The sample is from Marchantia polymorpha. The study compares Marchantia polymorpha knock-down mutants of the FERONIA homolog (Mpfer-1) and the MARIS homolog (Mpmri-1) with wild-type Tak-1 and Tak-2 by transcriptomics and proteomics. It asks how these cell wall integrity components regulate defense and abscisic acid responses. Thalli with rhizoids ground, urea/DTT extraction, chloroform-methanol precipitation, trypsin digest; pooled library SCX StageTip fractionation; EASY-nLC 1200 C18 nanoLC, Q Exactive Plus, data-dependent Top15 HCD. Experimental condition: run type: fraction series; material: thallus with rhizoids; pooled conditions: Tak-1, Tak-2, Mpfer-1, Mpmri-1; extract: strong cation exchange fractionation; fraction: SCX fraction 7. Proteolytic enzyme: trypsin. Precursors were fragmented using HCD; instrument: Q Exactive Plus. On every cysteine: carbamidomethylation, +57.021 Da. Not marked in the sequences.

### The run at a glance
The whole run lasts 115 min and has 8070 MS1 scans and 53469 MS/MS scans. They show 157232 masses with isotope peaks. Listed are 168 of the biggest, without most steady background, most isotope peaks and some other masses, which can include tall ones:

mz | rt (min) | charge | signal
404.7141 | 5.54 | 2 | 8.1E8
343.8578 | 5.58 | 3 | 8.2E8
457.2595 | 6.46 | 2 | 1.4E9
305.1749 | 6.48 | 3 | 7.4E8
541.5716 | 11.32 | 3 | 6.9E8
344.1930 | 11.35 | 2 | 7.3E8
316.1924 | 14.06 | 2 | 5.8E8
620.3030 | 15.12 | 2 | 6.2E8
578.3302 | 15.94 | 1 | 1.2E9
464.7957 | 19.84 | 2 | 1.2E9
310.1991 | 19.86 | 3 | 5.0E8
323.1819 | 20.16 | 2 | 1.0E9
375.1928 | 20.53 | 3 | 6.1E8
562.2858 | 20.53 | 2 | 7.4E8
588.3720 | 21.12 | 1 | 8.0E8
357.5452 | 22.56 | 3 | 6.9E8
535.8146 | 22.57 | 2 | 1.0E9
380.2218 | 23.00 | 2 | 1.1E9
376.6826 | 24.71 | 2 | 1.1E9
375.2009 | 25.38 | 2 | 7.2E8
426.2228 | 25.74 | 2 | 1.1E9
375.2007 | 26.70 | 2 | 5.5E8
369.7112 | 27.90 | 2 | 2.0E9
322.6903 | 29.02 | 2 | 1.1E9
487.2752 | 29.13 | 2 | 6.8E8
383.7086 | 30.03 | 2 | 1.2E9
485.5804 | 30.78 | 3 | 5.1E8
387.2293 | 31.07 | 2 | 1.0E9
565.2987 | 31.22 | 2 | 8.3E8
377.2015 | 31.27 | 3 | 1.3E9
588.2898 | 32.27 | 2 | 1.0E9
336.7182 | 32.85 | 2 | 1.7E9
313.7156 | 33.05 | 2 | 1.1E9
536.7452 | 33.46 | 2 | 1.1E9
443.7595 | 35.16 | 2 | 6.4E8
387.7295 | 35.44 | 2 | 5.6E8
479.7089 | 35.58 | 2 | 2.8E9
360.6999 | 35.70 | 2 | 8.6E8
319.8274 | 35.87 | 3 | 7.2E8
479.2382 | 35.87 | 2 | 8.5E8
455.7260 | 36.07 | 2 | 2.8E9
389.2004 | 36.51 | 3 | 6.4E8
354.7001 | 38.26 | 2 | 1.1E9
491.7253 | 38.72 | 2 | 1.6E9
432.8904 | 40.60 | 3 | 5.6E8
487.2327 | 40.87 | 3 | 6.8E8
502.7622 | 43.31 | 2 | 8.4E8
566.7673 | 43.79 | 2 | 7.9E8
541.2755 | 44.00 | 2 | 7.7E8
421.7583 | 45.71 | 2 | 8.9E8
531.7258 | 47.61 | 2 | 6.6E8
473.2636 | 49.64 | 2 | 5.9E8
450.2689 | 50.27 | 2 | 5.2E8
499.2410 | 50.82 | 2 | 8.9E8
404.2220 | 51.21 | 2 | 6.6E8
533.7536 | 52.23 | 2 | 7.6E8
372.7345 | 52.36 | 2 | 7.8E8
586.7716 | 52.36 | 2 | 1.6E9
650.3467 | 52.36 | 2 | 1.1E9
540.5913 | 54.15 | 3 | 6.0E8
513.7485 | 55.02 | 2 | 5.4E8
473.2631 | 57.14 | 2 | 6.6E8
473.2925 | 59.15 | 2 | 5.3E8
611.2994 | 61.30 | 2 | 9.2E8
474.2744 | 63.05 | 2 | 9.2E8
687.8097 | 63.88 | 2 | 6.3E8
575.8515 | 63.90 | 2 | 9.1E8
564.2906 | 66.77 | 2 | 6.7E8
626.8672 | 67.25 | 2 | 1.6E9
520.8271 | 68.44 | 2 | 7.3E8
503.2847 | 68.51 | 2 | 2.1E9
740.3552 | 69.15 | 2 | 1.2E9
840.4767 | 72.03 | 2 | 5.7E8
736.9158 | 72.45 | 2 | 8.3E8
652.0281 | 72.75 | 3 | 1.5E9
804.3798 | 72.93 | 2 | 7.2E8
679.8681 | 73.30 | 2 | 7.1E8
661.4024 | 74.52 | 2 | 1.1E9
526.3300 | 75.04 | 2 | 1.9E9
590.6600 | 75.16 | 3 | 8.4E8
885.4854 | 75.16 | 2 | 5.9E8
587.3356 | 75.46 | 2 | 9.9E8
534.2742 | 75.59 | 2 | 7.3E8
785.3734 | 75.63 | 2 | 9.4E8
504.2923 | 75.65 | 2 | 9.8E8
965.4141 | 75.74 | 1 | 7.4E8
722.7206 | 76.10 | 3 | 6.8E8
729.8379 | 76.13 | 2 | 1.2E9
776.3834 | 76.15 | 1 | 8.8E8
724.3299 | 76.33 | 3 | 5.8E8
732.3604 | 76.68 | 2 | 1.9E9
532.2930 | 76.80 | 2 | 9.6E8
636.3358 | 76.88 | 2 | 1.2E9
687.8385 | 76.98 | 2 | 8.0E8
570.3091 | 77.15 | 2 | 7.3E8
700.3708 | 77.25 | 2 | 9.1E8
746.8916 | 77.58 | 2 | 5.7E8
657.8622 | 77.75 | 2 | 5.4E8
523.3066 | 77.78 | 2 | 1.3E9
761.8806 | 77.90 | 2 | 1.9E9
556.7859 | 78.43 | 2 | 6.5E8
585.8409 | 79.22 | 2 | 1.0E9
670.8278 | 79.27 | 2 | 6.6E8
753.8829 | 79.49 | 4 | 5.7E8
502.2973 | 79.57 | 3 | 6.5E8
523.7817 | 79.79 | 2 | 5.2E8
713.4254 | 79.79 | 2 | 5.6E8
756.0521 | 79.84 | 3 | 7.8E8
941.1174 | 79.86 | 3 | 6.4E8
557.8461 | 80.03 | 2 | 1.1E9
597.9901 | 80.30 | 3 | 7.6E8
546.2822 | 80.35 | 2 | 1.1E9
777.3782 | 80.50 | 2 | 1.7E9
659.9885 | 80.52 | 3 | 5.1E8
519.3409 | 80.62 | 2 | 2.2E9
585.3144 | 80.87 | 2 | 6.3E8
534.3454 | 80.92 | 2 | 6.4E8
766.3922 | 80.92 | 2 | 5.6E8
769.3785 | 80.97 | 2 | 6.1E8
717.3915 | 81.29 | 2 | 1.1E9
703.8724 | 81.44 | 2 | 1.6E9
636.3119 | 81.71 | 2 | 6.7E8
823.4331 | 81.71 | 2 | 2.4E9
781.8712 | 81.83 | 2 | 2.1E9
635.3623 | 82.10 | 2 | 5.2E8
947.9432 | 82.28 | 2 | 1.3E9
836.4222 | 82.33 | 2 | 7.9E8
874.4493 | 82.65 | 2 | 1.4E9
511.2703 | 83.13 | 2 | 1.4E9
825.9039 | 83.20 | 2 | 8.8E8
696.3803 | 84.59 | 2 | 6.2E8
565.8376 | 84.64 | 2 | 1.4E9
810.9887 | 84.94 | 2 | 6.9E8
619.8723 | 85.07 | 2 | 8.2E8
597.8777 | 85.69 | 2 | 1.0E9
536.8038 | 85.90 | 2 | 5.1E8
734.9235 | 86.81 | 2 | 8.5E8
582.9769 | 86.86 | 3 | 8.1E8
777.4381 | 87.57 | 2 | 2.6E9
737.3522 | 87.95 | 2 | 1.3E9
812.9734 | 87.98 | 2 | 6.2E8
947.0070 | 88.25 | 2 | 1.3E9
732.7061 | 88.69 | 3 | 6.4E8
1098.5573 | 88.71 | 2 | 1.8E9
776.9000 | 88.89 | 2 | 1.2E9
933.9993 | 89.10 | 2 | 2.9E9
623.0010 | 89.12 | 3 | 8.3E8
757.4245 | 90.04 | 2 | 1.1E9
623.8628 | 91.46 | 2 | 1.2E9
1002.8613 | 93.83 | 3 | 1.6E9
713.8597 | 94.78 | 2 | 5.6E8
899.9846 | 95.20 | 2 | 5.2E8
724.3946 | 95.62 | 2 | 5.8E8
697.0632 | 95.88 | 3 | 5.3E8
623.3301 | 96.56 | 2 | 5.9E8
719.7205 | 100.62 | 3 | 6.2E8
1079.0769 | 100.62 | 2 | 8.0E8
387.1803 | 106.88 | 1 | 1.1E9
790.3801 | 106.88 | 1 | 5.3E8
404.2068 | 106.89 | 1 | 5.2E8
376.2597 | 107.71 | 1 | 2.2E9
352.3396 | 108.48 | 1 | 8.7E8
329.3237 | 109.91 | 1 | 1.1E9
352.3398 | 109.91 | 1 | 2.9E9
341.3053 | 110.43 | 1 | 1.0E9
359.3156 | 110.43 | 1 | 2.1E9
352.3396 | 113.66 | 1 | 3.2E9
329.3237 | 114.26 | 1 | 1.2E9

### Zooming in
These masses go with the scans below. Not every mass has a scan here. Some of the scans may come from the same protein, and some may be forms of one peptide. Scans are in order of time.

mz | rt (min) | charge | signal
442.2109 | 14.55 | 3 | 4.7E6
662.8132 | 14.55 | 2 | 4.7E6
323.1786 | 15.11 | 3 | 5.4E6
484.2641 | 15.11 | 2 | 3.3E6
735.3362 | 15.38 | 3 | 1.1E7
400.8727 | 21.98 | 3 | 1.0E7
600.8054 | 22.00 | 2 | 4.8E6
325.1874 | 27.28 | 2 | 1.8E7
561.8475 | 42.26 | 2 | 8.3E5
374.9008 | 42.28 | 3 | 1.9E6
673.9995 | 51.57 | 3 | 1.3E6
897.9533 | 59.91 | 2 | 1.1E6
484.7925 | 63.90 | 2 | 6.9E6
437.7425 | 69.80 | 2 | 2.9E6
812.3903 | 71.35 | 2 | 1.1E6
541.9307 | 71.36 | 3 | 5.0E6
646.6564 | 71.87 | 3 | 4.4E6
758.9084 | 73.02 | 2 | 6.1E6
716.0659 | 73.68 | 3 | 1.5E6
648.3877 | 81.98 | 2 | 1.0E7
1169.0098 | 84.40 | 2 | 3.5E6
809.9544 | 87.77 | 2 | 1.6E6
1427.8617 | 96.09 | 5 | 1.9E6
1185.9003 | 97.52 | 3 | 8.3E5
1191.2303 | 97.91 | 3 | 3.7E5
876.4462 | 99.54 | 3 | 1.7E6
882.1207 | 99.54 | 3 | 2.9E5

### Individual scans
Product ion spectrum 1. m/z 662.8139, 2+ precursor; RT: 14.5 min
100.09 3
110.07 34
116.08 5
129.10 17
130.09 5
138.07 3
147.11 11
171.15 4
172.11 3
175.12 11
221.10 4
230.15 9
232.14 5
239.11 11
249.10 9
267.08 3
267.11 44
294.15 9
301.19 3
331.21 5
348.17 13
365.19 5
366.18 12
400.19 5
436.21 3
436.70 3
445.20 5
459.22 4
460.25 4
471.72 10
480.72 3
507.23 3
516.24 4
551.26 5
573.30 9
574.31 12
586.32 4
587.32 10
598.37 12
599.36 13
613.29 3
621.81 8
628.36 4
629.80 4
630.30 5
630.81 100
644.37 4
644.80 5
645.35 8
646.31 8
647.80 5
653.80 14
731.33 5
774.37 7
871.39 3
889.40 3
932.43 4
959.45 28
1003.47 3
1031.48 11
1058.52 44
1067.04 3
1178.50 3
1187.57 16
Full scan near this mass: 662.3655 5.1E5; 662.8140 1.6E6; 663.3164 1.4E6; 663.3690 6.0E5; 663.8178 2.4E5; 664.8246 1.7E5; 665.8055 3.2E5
Suggested sequence: HEVGQQGEEVGR
Posterior probability: 0.99
From: Uncharacterized protein (AXG93_1356s1070, A0A176WSV8)
Assigned peaks:
y1+	175.12
y2+	232.14
y3+	331.21
y4+	460.25
y6+	646.31
y7+	774.37
y9+	959.45
y10+	1058.52
y11+	1187.57
b2+	267.11
b3+	366.18
b5+	551.26
y9-NH3++	471.72
b2-H2O+	249.10
b3-H2O+	348.17
a2+	239.11
precursor-H2O++	653.80
immonium H	110.07

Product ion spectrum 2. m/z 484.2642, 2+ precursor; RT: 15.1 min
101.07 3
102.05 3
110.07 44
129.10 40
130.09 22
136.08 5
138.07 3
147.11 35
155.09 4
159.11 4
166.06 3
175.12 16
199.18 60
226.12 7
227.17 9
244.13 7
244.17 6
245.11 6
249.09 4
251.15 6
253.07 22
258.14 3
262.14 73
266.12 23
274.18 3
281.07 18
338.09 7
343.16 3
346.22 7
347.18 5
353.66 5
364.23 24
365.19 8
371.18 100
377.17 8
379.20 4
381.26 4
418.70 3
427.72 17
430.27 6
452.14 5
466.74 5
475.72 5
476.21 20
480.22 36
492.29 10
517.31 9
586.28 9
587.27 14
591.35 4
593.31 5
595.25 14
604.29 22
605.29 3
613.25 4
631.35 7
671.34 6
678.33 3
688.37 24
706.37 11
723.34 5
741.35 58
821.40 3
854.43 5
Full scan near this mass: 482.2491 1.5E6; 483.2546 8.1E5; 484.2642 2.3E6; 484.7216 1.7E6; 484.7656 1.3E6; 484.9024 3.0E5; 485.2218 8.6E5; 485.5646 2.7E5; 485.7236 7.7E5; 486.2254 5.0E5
Suggested sequence: LIHQVDDK
Posterior probability: 0.99
From: DNA-directed RNA polymerase subunit beta (rpoB, P06272)
Assigned peaks:
y1+	147.11
y2+	262.14
y3+	377.17
y5+	604.29
y6+	741.35
y6++	371.18
y7+	854.43
y7++	427.72
b2+	227.17
b3+	364.23
b4+	492.29
y1-H2O+	129.10
y1-NH3+	130.09
y2-H2O+	244.13
y2-NH3+	245.11
y5-H2O+	586.28
y5-NH3+	587.27
y6-H2O+	723.34
b3-H2O+	346.22
b6-H2O+	688.37
a2+	199.18
int IH	251.15
int HQ	266.12
int IHQ	379.20
int HQVD	480.22
immonium Q	101.07
immonium H	110.07

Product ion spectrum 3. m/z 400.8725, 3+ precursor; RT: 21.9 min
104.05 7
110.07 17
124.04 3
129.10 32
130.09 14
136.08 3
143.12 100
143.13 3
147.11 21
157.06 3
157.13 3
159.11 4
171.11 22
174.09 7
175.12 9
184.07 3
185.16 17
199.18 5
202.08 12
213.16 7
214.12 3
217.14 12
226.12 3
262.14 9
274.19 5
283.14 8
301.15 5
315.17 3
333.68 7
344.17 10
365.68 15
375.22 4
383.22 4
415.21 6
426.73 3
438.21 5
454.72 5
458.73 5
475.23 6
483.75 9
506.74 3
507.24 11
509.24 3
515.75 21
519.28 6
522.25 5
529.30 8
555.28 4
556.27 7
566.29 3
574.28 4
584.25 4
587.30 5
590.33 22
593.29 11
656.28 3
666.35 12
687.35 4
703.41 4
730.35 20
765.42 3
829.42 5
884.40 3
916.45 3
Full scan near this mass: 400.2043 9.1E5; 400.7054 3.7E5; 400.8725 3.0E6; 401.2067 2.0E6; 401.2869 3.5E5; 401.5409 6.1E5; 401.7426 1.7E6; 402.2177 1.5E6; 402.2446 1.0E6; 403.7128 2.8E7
Suggested sequence: AVNSVHAM[Oxidation]IDK
Posterior probability: 0.99
From: Phospholipase/carboxylesterase/thioesterase domain-containing protein (AXG93_2507s1160, A0A176W5J8)
Assigned peaks:
y1+	147.11
y2+	262.14
y3+	375.22
y4+	522.25
y5+	593.29
y6+	730.35
y6++	365.68
y7+	829.42
y7++	415.21
y8+	916.45
y8++	458.73
y9++	515.75
b2+	171.11
y1-H2O+	129.10
y1-NH3+	130.09
y5-CH4SO+	529.30
y6-CH4SO+	666.35
y6-CH4SO++	333.68
y7-CH4SO+	765.42
y7-CH4SO++	383.22
y8-CH4SO++	426.73
y9-CH4SO++	483.75
y9-H2O++	506.74
y9-NH3++	507.24
y10-H2O++	556.27
a2+	143.12
int NS-CO	174.09
int NS-H2O	184.07
int NS	202.08
int VN	214.12
int VNS-H2O	283.14
int VNS	301.15
int NSVH	438.21
immonium M	104.05
immonium H	110.07

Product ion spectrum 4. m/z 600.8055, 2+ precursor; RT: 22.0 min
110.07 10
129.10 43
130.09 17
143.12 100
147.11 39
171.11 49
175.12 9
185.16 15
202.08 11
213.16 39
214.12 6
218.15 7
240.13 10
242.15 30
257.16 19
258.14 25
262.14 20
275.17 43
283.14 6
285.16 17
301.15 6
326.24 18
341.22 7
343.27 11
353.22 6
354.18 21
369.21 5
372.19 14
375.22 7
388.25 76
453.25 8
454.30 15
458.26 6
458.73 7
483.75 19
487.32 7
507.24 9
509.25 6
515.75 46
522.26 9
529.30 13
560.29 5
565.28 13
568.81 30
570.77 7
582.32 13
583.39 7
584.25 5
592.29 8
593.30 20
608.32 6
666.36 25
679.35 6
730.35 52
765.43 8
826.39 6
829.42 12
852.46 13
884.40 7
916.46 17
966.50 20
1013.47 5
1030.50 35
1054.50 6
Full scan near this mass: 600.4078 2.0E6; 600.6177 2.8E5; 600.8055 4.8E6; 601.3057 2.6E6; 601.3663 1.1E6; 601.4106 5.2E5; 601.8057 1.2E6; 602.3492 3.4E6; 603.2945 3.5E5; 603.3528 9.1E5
Same neutral mass as scan 3, in a different charge state and at about the same time. Recurring here: that scan's y3+, y4+, y5+, y6+, y7+, y8+, y8++ and y9++.
Suggested sequence: AVNSVHAM[Oxidation]IDK
Posterior probability: 0.99
From: Phospholipase/carboxylesterase/thioesterase domain-containing protein (AXG93_2507s1160, A0A176W5J8)
Assigned peaks:
y1+	147.11
y2+	262.14
y3+	375.22
y4+	522.26
y5+	593.30
y6+	730.35
y7+	829.42
y8+	916.46
y8++	458.73
y9+	1030.50
y9++	515.75
y10++	565.28
b2+	171.11
b3+	285.16
b4+	372.19
b6+	608.32
b7+	679.35
b8+	826.39
b10+	1054.50
y1-H2O+	129.10
y1-NH3+	130.09
y4-CH4SO+	458.26
y5-CH4SO+	529.30
y6-CH4SO+	666.36
y7-CH4SO+	765.43
y8-CH4SO+	852.46
y9-CH4SO+	966.50
y9-NH3+	1013.47
y9-CH4SO++	483.75
y9-NH3++	507.24
b4-H2O+	354.18
b5-H2O+	453.25
a2+	143.12
a3+	257.16
precursor-CH4SO++	568.81
precursor-NH3++	592.29
int NS	202.08
int VN	214.12
int VNS-H2O	283.14
int VNS	301.15
immonium H	110.07

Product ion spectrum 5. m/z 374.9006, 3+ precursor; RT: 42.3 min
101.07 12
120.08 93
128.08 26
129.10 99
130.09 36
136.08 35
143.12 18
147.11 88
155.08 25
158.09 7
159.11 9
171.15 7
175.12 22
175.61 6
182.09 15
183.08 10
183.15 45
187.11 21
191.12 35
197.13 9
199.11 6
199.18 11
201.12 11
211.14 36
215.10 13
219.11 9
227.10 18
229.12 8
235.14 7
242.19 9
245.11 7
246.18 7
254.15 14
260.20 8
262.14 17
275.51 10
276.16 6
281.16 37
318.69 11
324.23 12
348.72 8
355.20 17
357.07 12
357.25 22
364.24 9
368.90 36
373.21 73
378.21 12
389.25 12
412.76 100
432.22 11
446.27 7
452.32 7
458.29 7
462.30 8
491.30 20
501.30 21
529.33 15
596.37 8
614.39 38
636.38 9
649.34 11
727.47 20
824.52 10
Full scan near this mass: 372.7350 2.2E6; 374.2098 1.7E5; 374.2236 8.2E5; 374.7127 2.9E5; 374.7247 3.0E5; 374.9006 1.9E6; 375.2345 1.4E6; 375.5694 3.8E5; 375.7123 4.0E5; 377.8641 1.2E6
Suggested sequence: QAVPLLKPEK
Posterior probability: 0.99
From: DNA-directed RNA polymerase subunit beta (rpoB, P06272)
Assigned peaks:
y1+	147.11
y3+	373.21
y3++	187.11
y4+	501.30
y5+	614.39
y6+	727.47
y6++	364.24
y7+	824.52
y7++	412.76
y7+++	275.51
y8++	462.30
y1-H2O+	129.10
y1-NH3+	130.09
y3-H2O+	355.20
y5-H2O+	596.37
b2-H2O+	182.09
b2-NH3+	183.08
b3-H2O+	281.16
b4-H2O+	378.21
b5-H2O+	491.30
a1+	101.07
precursor-H2O+++	368.90
int PL-CO	183.15
int VP	197.13
int PE-CO	199.11
int PL	211.14
int PE	227.10
int LK	242.19
int PLL	324.23
int PLLK	452.32

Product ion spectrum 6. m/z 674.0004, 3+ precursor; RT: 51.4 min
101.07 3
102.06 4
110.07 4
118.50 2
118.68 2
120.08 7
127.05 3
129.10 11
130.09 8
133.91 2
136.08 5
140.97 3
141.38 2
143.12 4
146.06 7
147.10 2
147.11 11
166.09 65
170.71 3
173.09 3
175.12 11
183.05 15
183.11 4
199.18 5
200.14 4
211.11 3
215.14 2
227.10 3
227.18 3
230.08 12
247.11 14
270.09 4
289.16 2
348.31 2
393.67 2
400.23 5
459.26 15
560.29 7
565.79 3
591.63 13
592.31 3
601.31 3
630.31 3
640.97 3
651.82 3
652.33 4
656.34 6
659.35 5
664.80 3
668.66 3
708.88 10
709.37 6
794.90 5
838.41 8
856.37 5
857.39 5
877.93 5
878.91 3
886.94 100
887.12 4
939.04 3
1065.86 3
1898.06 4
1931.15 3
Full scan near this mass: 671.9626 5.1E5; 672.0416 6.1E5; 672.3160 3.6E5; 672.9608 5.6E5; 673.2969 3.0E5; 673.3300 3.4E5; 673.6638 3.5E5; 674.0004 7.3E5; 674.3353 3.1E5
Suggested sequence: VM[Oxidation]PSGDVGVEDTRPSLSTR picked at isotope +1
Posterior probability: 0.90
From: Histidine kinase/HSP90-like ATPase domain-containing protein (Mp_7g02210, A0AAF6BVB4)
Assigned peaks:
y1+	175.12
y8++	459.26
y12++	659.35
y13++	708.88
y15++	794.90
y16++	838.41
y17++	886.94
y17+++	591.63
b2+	247.11
y7-NH3++	400.23
y17-H2O++	877.93
b2-CH4SO+	183.11
precursor-CH4SO+++	652.33
immonium E	102.06

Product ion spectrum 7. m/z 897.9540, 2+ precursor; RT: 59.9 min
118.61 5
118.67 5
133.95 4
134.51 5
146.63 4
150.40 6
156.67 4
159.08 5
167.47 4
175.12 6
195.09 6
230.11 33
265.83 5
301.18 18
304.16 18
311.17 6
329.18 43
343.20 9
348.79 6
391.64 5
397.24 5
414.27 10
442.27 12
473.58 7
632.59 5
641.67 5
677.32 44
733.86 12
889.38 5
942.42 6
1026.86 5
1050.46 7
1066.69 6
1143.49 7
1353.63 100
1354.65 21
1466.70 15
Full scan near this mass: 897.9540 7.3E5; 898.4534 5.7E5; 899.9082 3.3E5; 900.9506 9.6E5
Suggested sequence: SAAVLPISNGSLHEDER
Posterior probability: 0.99
From: Uncharacterized protein (AXG93_1356s1070, A0A176WSV8)
Assigned peaks:
y1+	175.12
y2+	304.16
y8+	942.42
y10+	1143.49
y12+	1353.63
y12++	677.32
y13+	1466.70
y13++	733.86
b2+	159.08
b3+	230.11
b4+	329.18
b5+	442.27
b4-H2O+	311.17
a4+	301.18
a5+	414.27

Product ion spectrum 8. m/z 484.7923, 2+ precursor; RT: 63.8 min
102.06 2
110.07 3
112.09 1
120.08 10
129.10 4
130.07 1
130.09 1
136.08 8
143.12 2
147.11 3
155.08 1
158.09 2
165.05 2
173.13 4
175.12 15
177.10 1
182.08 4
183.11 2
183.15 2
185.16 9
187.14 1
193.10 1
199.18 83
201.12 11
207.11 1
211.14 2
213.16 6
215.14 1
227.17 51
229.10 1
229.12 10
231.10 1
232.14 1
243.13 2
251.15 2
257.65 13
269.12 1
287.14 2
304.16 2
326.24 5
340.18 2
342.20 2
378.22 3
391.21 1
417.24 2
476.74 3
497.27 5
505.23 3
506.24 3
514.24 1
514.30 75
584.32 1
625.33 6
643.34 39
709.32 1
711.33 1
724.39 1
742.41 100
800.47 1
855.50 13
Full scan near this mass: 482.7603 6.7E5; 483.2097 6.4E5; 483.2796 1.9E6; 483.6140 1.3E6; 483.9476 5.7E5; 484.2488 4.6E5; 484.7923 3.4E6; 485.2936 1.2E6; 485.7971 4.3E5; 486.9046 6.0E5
Suggested sequence: LLVEPLER
Posterior probability: 0.99
From: Uncharacterized protein (AXG93_1356s1070, A0A176WSV8)
Assigned peaks:
y1+	175.12
y2+	304.16
y3+	417.24
y4+	514.30
y4++	257.65
y5+	643.34
y6+	742.41
y7+	855.50
b2+	227.17
b3+	326.24
y1-NH3+	158.09
y2-NH3+	287.14
y4-NH3+	497.27
y5-H2O+	625.33
y6-H2O+	724.39
a2+	199.18
int PL-CO	183.15
int LV-CO	185.16
int VE-CO	201.12
int PL	211.14
int LV	213.16
int LE-CO	215.14
int VE	229.12
int LE	243.13
int EPL	340.18
int LVE	342.20
immonium E	102.06
immonium R-NH3	112.09

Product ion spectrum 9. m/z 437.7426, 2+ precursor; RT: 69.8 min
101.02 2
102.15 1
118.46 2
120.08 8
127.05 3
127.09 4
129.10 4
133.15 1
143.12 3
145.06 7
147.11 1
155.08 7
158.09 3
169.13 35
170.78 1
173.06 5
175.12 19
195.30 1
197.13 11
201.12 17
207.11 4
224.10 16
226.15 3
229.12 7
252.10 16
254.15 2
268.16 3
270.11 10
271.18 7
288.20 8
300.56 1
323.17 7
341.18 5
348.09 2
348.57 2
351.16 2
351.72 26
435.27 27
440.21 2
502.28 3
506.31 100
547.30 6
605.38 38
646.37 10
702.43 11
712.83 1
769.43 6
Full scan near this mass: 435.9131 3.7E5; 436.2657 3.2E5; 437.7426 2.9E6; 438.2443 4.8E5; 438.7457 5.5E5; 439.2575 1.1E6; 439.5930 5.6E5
Suggested sequence: DGPVAFLR
Posterior probability: 0.99
From: Uncharacterized protein (AXG93_1356s1070, A0A176WSV8)
Assigned peaks:
y1+	175.12
y2+	288.20
y3+	435.27
y4+	506.31
y5+	605.38
y6+	702.43
y6++	351.72
b2+	173.06
b3+	270.11
b5+	440.21
y1-NH3+	158.09
y2-NH3+	271.18
b3-H2O+	252.10
b4-H2O+	351.16
a2+	145.06
int GP-CO	127.09
int GP	155.08
int PV-CO	169.13
int PV	197.13
int GPV	254.15
int PVA	268.16
immonium F	120.08

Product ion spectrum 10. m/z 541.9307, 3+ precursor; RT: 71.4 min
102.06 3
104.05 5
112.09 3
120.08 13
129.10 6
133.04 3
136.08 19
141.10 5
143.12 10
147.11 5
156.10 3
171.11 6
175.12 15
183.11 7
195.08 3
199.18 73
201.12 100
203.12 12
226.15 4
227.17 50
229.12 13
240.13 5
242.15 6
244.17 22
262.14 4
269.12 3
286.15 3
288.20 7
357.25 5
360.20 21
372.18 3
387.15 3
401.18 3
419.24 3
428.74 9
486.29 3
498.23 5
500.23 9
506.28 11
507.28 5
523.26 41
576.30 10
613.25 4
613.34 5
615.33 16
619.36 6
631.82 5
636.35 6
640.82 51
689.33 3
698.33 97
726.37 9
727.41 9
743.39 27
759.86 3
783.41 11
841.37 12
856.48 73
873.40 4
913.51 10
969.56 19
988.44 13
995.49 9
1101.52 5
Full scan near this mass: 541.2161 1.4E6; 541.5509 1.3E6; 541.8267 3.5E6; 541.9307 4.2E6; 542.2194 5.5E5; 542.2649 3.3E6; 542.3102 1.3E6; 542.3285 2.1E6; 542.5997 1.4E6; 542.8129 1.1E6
Suggested sequence: DLDERPDFLYGQR
Posterior probability: 0.99
From: Uncharacterized protein (AXG93_1356s1070, A0A176WSV8)
Assigned peaks:
y1+	175.12
y3+	360.20
y4+	523.26
y4++	262.14
y5+	636.35
y6+	783.41
y8+	995.49
y9++	576.30
y10++	640.82
y11++	698.33
b2+	229.12
b7+	841.37
b8+	988.44
b9+	1101.52
y2-NH3+	286.15
y10-H2O++	631.82
y11-H2O++	689.33
a2+	201.12
int DER	401.18
int DERP	498.23
immonium E	102.06
immonium R-NH3	112.09
immonium F	120.08
immonium Y	136.08
Further peaks fit a co-eluting peptide: ILLQEELPK [z=2] - y1+ 147.11, b2+ 227.17, y2+ 244.17, y3+ 357.25, y4+ 486.29, y5+ 615.33, y6+ 743.39, y7+ 856.48, y8+ 969.56

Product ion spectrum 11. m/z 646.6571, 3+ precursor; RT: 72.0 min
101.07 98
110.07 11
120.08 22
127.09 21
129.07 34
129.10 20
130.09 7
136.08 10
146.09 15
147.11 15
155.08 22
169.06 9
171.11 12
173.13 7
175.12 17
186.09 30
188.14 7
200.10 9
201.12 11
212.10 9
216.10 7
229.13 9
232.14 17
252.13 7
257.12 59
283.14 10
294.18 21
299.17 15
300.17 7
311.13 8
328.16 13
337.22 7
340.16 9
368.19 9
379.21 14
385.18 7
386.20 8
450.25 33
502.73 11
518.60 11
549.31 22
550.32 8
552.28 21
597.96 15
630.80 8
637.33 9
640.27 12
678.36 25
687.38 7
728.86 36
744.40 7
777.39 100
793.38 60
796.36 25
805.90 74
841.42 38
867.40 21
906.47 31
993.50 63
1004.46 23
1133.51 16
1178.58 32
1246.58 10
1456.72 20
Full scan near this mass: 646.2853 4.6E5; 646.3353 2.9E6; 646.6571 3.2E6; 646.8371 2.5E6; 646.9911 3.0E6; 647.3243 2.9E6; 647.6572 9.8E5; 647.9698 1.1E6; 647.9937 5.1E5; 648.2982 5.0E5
Suggested sequence: AGQAGPPLLEHAGVGCEFK
Posterior probability: 0.99
From: Phospholipase/carboxylesterase/thioesterase domain-containing protein (AXG93_2507s1160, A0A176W5J8)
Assigned peaks:
y1+	147.11
y2+	294.18
y7+	796.36
y8+	867.40
y9+	1004.46
y9++	502.73
y10+	1133.51
y11+	1246.58
y13+	1456.72
y13++	728.86
y14++	777.39
y15++	805.90
y16++	841.42
b2+	129.07
b3+	257.12
b4+	328.16
b5+	385.18
b15++	678.36
y1-H2O+	129.10
y1-NH3+	130.09
b4-NH3+	311.13
a2+	101.07
a3+	229.13
a4+	300.17
int GP-CO	127.09
int GP	155.08
int GQ	186.09
int QA	200.10
int GPP	252.13
int PPLLE	550.32
int PPLLEH	687.38
immonium H	110.07
immonium F	120.08
Further peaks fit a co-eluting peptide: IGQSLDEVAFGR [z=2] - b2+ 171.11, y1+ 175.12, y2+ 232.14, b3+ 299.17, y3+ 379.21, b4+ 386.20, y4+ 450.25, y5+ 549.31, y7+ 793.38, y8+ 906.47, y9+ 993.50, y11+ 1178.58

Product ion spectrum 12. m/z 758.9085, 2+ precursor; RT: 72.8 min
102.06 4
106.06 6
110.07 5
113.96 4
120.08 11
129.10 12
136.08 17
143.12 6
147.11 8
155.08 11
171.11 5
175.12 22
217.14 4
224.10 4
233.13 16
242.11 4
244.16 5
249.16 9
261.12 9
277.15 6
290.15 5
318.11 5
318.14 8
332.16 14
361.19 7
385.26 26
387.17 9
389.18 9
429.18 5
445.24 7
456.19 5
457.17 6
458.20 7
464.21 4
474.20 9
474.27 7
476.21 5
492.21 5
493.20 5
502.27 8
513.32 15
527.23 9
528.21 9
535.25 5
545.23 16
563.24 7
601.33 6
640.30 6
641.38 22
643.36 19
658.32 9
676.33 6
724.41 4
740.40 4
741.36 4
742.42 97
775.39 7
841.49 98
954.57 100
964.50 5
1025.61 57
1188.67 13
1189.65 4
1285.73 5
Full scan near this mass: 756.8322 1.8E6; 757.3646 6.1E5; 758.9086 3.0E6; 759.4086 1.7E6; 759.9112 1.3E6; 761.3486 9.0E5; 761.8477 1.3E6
Suggested sequence: SSGPYALVTQQPLR
Posterior probability: 0.99
From: DNA-directed RNA polymerase subunit beta (rpoB, P06272)
Assigned peaks:
y1+	175.12
y3+	385.26
y4+	513.32
y5+	641.38
y6+	742.42
y7+	841.49
y8+	954.57
y9+	1025.61
y10+	1188.67
y11+	1285.73
y11++	643.36
b5+	492.21
b6+	563.24
b7+	676.33
b8+	775.39
y6-H2O+	724.41
b5-H2O+	474.20
b6-H2O+	545.23
b7-H2O+	658.32
a5+	464.21
a6+	535.25
int GP	155.08
int SGP-H2O	224.10
int PY-CO	233.13
int SGP	242.11
int PY	261.12
int GPY	318.14
int PYA	332.16
int GPYA	389.18
int PYAL	445.24
immonium Y	136.08

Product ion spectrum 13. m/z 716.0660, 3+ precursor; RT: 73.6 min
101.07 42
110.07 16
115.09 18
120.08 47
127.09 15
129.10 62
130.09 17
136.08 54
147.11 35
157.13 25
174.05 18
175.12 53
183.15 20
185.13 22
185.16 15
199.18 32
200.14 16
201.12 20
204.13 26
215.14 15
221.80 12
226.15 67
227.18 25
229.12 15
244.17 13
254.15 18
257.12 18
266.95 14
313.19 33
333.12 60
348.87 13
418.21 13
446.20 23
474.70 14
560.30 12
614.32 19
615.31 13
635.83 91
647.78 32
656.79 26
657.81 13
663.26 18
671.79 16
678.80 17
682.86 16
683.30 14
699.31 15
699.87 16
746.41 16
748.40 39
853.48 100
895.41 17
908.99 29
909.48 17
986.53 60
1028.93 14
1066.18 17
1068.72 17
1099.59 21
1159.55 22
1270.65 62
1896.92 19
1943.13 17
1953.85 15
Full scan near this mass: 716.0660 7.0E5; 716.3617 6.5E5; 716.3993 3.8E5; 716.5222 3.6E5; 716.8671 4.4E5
Suggested sequence: IAQQPLPKPPQAMNLSVASR
Posterior probability: 0.90
From: Uncharacterized protein (AXG93_1356s1070, A0A176WSV8)
Assigned peaks:
y1+	175.12
y7+	746.41
y12+	1270.65
y12++	635.83
y13++	699.87
y14++	748.40
y16++	853.48
b2+	185.13
b3+	313.19
b19++	986.53
y17-NH3++	908.99
a2+	157.13
int MNLS	446.20
immonium Q	101.07

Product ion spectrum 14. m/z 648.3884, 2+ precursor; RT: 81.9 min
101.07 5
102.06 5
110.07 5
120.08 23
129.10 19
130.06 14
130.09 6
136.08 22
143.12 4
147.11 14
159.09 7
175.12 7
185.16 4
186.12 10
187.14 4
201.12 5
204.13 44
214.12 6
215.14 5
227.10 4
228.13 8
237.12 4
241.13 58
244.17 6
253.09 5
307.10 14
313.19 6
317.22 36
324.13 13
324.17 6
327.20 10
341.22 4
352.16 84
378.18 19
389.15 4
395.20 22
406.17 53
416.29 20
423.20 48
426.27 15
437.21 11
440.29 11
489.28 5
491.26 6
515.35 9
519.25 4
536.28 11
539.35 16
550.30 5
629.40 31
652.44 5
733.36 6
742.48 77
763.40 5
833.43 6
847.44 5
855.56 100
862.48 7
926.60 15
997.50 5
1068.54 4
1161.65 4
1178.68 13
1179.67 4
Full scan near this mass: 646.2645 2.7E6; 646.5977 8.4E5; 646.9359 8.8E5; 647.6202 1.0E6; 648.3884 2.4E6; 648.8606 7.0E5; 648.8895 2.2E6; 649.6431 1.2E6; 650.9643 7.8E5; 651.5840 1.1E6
Suggested sequence: none found

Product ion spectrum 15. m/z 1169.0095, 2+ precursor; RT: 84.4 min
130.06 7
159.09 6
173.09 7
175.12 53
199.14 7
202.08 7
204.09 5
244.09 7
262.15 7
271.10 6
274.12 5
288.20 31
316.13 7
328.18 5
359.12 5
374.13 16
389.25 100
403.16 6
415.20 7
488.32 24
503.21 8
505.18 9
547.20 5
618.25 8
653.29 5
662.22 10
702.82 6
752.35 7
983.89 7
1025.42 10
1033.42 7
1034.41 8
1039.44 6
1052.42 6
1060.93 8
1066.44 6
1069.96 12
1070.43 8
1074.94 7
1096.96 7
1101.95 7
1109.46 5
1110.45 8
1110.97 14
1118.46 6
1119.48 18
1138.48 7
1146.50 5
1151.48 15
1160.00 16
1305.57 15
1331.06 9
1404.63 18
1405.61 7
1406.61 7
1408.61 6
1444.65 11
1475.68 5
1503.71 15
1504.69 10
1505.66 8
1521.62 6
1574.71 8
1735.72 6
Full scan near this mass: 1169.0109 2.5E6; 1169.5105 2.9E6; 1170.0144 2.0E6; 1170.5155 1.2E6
Suggested sequence: none found

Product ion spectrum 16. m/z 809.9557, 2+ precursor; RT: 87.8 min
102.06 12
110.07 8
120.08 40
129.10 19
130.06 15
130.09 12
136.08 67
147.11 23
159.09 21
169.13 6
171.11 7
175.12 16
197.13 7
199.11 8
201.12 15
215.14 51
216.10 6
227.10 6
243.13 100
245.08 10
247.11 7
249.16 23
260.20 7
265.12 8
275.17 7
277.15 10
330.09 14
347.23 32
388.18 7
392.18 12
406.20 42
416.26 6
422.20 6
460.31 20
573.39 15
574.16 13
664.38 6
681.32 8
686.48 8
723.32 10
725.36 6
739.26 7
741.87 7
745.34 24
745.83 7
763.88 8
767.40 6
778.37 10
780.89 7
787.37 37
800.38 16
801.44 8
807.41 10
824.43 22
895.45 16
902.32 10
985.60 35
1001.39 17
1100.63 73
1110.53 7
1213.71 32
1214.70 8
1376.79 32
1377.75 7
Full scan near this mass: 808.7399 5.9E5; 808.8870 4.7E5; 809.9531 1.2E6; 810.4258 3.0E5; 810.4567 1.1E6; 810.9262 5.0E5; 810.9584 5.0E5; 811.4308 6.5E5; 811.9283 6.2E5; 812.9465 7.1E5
Suggested sequence: IEYLDGNQIILSLK
Posterior probability: 0.99
From: DNA-directed RNA polymerase subunit beta (rpoB, P06272)
Assigned peaks:
y1+	147.11
y2+	260.20
y3+	347.23
y4+	460.31
y5+	573.39
y6+	686.48
y9+	985.60
y10+	1100.63
y11+	1213.71
y12+	1376.79
b2+	243.13
b3+	406.20
y1-H2O+	129.10
y1-NH3+	130.09
b3-H2O+	388.18
a2+	215.14
precursor-NH3++	801.44
int LS	201.12
int YL-CO	249.16
int YL	277.15
int YLD	392.18
immonium E	102.06
immonium Y	136.08

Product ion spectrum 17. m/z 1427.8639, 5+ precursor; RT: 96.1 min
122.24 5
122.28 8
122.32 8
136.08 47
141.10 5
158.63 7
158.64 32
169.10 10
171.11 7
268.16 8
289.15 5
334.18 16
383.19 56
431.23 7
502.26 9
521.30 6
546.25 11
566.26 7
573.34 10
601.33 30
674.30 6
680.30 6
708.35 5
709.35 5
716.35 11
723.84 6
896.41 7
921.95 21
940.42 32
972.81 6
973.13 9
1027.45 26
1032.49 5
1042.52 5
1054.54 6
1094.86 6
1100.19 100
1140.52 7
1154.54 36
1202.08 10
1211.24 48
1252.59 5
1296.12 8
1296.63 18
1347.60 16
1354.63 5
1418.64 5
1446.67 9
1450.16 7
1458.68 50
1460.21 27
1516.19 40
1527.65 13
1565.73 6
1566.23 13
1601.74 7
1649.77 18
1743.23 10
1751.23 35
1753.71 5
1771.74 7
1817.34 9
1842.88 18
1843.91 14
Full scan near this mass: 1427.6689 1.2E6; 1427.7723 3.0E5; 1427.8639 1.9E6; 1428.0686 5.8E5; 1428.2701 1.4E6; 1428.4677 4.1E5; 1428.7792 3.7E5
Suggested sequence: no reliable match

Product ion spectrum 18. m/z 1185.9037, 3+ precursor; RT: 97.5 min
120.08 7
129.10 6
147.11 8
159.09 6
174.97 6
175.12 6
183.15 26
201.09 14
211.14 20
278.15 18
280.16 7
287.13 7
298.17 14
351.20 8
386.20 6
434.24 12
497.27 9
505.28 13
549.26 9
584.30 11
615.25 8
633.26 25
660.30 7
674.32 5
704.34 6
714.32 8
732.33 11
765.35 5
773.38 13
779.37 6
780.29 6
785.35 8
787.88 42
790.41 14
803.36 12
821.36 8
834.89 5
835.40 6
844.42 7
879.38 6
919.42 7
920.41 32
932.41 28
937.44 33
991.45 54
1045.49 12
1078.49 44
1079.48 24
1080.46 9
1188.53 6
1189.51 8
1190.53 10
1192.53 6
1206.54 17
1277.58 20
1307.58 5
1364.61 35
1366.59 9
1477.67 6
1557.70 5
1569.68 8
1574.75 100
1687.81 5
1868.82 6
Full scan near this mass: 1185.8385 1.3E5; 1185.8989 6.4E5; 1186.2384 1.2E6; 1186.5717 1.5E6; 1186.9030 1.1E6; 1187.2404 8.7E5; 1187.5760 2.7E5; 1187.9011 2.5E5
Suggested sequence: VTANYGALM[Oxidation]PSWFDVAELPISAQSPEMEAGVMK
Posterior probability: 0.99
From: Phospholipase/carboxylesterase/thioesterase domain-containing protein (AXG93_2507s1160, A0A176W5J8)
Assigned peaks:
y1+	147.11
y2+	278.15
y4+	434.24
y5+	505.28
y7+	765.35
y9+	991.45
y10+	1078.49
y11+	1206.54
y12+	1277.58
y13+	1364.61
y15+	1574.75
y15++	787.88
y16+	1687.81
y16++	844.42
b4+	386.20
b5+	549.26
b8+	790.41
b9+	937.44
b12+	1307.58
b14+	1569.68
b17+	1868.82
y1-H2O+	129.10
y11-H2O+	1188.53
y11-NH3+	1189.51
y15-NH3+	1557.70
y15-NH3++	779.37
b7-NH3+	660.30
b8-NH3+	773.38
b9-H2O+	919.42
b9-NH3+	920.41
int LP-CO	183.15
int AE	201.09
int LP	211.14
int PIS-H2O	280.16
int TAN	287.13
int PIS	298.17
int PISAQ	497.27
int PISAQS	584.30
int PSWFD	633.26
int PSWFDV	732.33
immonium F	120.08
immonium W	159.09

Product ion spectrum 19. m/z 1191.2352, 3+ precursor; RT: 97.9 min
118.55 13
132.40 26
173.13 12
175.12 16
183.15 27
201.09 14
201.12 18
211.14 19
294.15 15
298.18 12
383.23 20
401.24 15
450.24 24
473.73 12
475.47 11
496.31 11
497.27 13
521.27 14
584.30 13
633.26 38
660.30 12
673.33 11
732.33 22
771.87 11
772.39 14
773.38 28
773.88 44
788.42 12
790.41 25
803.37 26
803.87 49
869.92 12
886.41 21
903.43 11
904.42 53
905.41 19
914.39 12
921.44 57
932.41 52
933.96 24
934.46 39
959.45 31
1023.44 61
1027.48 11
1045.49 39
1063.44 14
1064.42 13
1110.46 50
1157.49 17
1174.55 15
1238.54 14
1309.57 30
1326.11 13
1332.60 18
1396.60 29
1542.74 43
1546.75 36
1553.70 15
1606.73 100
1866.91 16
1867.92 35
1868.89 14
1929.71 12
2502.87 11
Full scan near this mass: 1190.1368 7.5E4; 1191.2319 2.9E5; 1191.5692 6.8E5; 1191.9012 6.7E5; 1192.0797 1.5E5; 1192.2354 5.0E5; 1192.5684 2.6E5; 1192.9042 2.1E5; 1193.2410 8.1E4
Against scan 18, this peptide measures about 15.99 Da heavier. Shared peaks include scan 18's b8+. Moved by the same mass: scan 18's y2+ to 294.15, y4+ to 450.24, y5+ to 521.27.
Suggested sequence: VTANYGALMPSWFDVAELPISAQSPEM[Oxidation]EAGVM[Oxidation]K
Posterior probability: 0.90
From: Phospholipase/carboxylesterase/thioesterase domain-containing protein (AXG93_2507s1160, A0A176W5J8)
Assigned peaks:
y2+	294.15
y4+	450.24
y5+	521.27
y9+	1023.44
y10+	1110.46
y11+	1238.54
y12+	1309.57
y13+	1396.60
y15+	1606.73
y15++	803.87
y24++	1326.11
b2+	201.12
b8+	790.41
b9+	921.44
b14+	1553.70
y9-CH4SO+	959.45
y13-CH4SO+	1332.60
y15-CH4SO+	1542.74
y15-CH4SO++	771.87
b7-NH3+	660.30
b8-H2O+	772.39
b8-NH3+	773.38
b9-H2O+	903.43
b9-NH3+	904.42
a2+	173.13
int LP-CO	183.15
int AE	201.09
int LP	211.14
int PIS	298.18
int PISAQ	497.27
int PISAQS	584.30
int PSWFD	633.26
int PSWFDV	732.33

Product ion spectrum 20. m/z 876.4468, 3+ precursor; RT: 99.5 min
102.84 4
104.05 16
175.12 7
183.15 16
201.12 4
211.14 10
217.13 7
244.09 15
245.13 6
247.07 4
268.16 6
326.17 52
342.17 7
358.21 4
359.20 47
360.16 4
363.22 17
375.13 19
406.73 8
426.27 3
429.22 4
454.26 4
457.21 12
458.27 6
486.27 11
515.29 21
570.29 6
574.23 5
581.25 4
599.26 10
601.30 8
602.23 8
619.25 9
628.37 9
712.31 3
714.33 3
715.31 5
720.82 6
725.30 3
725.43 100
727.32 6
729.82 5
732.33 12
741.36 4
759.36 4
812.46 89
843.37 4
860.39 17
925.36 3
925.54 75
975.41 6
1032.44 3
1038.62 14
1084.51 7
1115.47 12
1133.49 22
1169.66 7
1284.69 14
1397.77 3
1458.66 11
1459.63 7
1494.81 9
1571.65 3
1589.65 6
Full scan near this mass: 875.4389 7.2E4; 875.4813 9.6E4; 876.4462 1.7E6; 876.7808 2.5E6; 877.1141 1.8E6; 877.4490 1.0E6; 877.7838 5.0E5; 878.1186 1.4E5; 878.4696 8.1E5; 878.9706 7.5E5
Suggested sequence: QDMPFLQDGTPIDMILSPLGVPSR
Posterior probability: 0.99
From: DNA-directed RNA polymerase subunit beta (rpoB, P06272)
Assigned peaks:
y1+	175.12
y3+	359.20
y4+	458.27
y5+	515.29
y6+	628.37
y7+	725.43
y7++	363.22
y8+	812.46
y8++	406.73
y9+	925.54
y10+	1038.62
y11+	1169.66
y12+	1284.69
y13+	1397.77
y14+	1494.81
b2+	244.09
b3+	375.13
b5+	619.25
b6+	732.33
b7+	860.39
b8+	975.41
b9+	1032.44
b10+	1133.49
b13+	1458.66
y2-NH3+	245.13
y3-NH3+	342.17
b5-NH3+	602.23
b6-H2O+	714.33
b6-NH3+	715.31
b7-NH3+	843.37
b10-H2O+	1115.47
int PI-CO	183.15
int LS	201.12
int PI	211.14
int DM	247.07
int PLG	268.16
int PID	326.17
int PFL	358.21
int IDM	360.16
int PIDM	457.21
int PFLQ	486.27
int PIDMI	570.29
immonium M	104.05

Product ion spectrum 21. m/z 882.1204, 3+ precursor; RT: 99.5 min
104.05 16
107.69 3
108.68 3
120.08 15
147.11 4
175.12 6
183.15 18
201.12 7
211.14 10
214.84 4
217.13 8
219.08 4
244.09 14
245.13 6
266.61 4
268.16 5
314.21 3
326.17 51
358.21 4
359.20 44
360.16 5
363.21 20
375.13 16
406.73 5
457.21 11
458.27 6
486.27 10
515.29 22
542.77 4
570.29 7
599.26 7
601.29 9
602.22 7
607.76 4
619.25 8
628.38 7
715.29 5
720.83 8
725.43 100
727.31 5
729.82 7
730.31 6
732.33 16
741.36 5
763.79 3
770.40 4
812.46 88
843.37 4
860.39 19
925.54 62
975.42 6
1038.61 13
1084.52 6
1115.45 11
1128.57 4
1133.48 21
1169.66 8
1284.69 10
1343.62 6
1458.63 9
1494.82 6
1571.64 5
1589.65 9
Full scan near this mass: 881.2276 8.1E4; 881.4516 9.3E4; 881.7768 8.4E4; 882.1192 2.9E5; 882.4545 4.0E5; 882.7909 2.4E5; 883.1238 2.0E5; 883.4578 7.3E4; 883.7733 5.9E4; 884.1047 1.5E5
Suggested sequence: QDMPFLQDGTPIDM[Oxidation]ILSPLGVPSR picked at isotope +1
Posterior probability: 0.75
Could also be: QDMPFLQDGTP[Oxidation]IDMILSPLGVPSR picked at isotope +1 0.15
Positional isomers that this scan does not fully resolve.
From: DNA-directed RNA polymerase subunit beta (rpoB, P06272)
Assigned peaks (best match):
y1+	175.12
y3+	359.20
y4+	458.27
y5+	515.29
y6+	628.38
y7+	725.43
y7++	363.21
y8+	812.46
y8++	406.73
y9+	925.54
y10+	1038.61
b2+	244.09
b3+	375.13
b5+	619.25
b6+	732.33
b7+	860.39
b8+	975.42
b10+	1133.48
b12+	1343.62
b13+	1458.63
y2-NH3+	245.13
b5-NH3+	602.22
b6-NH3+	715.29
b7-NH3+	843.37
b10-H2O+	1115.45
int PI-CO	183.15
int LS	201.12
int PI	211.14
int PLG	268.16
int ILS	314.21
int PID	326.17
int PFL	358.21
int PFLQ	486.27
immonium M	104.05
immonium F	120.08

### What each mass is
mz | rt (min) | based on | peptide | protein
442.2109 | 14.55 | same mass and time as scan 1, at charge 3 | HEVGQQGEEVGR | Uncharacterized protein (A0A176WSV8)
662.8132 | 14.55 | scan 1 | HEVGQQGEEVGR | Uncharacterized protein (A0A176WSV8)
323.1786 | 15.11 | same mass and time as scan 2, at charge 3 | LIHQVDDK | rpoB
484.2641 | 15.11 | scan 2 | LIHQVDDK | rpoB
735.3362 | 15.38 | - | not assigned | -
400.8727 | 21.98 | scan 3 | AVNSVHAM[Oxidation]IDK | Phospholipase/carboxylesterase/thioesterase domain-containing protein (A0A176W5J8)
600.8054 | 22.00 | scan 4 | AVNSVHAM[Oxidation]IDK | Phospholipase/carboxylesterase/thioesterase domain-containing protein (A0A176W5J8)
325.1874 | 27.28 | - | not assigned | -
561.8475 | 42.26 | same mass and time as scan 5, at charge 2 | QAVPLLKPEK | rpoB
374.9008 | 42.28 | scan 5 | QAVPLLKPEK | rpoB
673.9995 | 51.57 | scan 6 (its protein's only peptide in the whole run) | VM[Oxidation]PSGDVGVEDTRPSLSTR picked at isotope +1 | Histidine kinase/HSP90-like ATPase domain-containing protein (A0AAF6BVB4) (rests on one peptide)
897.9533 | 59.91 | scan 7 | SAAVLPISNGSLHEDER | Uncharacterized protein (A0A176WSV8)
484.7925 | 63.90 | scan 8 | LLVEPLER | Uncharacterized protein (A0A176WSV8)
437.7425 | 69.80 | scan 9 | DGPVAFLR | Uncharacterized protein (A0A176WSV8)
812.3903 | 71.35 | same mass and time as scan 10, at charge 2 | DLDERPDFLYGQR | Uncharacterized protein (A0A176WSV8)
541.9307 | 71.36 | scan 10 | DLDERPDFLYGQR | Uncharacterized protein (A0A176WSV8)
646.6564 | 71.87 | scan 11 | AGQAGPPLLEHAGVGCEFK | Phospholipase/carboxylesterase/thioesterase domain-containing protein (A0A176W5J8)
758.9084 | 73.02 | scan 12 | SSGPYALVTQQPLR | rpoB
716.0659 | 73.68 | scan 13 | IAQQPLPKPPQAMNLSVASR | Uncharacterized protein (A0A176WSV8)
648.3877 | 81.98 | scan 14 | not assigned | -
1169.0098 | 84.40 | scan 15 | not assigned | -
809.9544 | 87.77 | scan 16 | IEYLDGNQIILSLK | rpoB
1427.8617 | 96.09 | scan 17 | not assigned | -
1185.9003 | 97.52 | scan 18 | VTANYGALM[Oxidation]PSWFDVAELPISAQSPEMEAGVMK | Phospholipase/carboxylesterase/thioesterase domain-containing protein (A0A176W5J8)
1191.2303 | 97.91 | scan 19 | VTANYGALMPSWFDVAELPISAQSPEM[Oxidation]EAGVM[Oxidation]K | Phospholipase/carboxylesterase/thioesterase domain-containing protein (A0A176W5J8)
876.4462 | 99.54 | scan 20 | QDMPFLQDGTPIDMILSPLGVPSR | rpoB
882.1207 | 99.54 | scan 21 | QDMPFLQDGTPIDM[Oxidation]ILSPLGVPSR picked at isotope +1 (site uncertain) | rpoB

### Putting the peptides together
- Scans 1, 7, 8, 9, 10 and 13: 6 peptides of Uncharacterized protein (AXG93_1356s1070, A0A176WSV8). These scans cover residues 217-233, 284-291, 683-702, 803-810 and 1216-1240 of its 1288 residues.
- Scans 2, 5, 12, 16, 20 and 21: 5 peptides of DNA-directed RNA polymerase subunit beta (rpoB, P06272). These scans cover residues 546-555, 582-595, 832-855, 945-952 and 957-970 of its 1065 residues.
- Scans 3, 4, 11, 18 and 19: 3 peptides of Phospholipase/carboxylesterase/thioesterase domain-containing protein (AXG93_2507s1160, A0A176W5J8). These scans cover residues 47-90 and 168-186 of its 217 residues.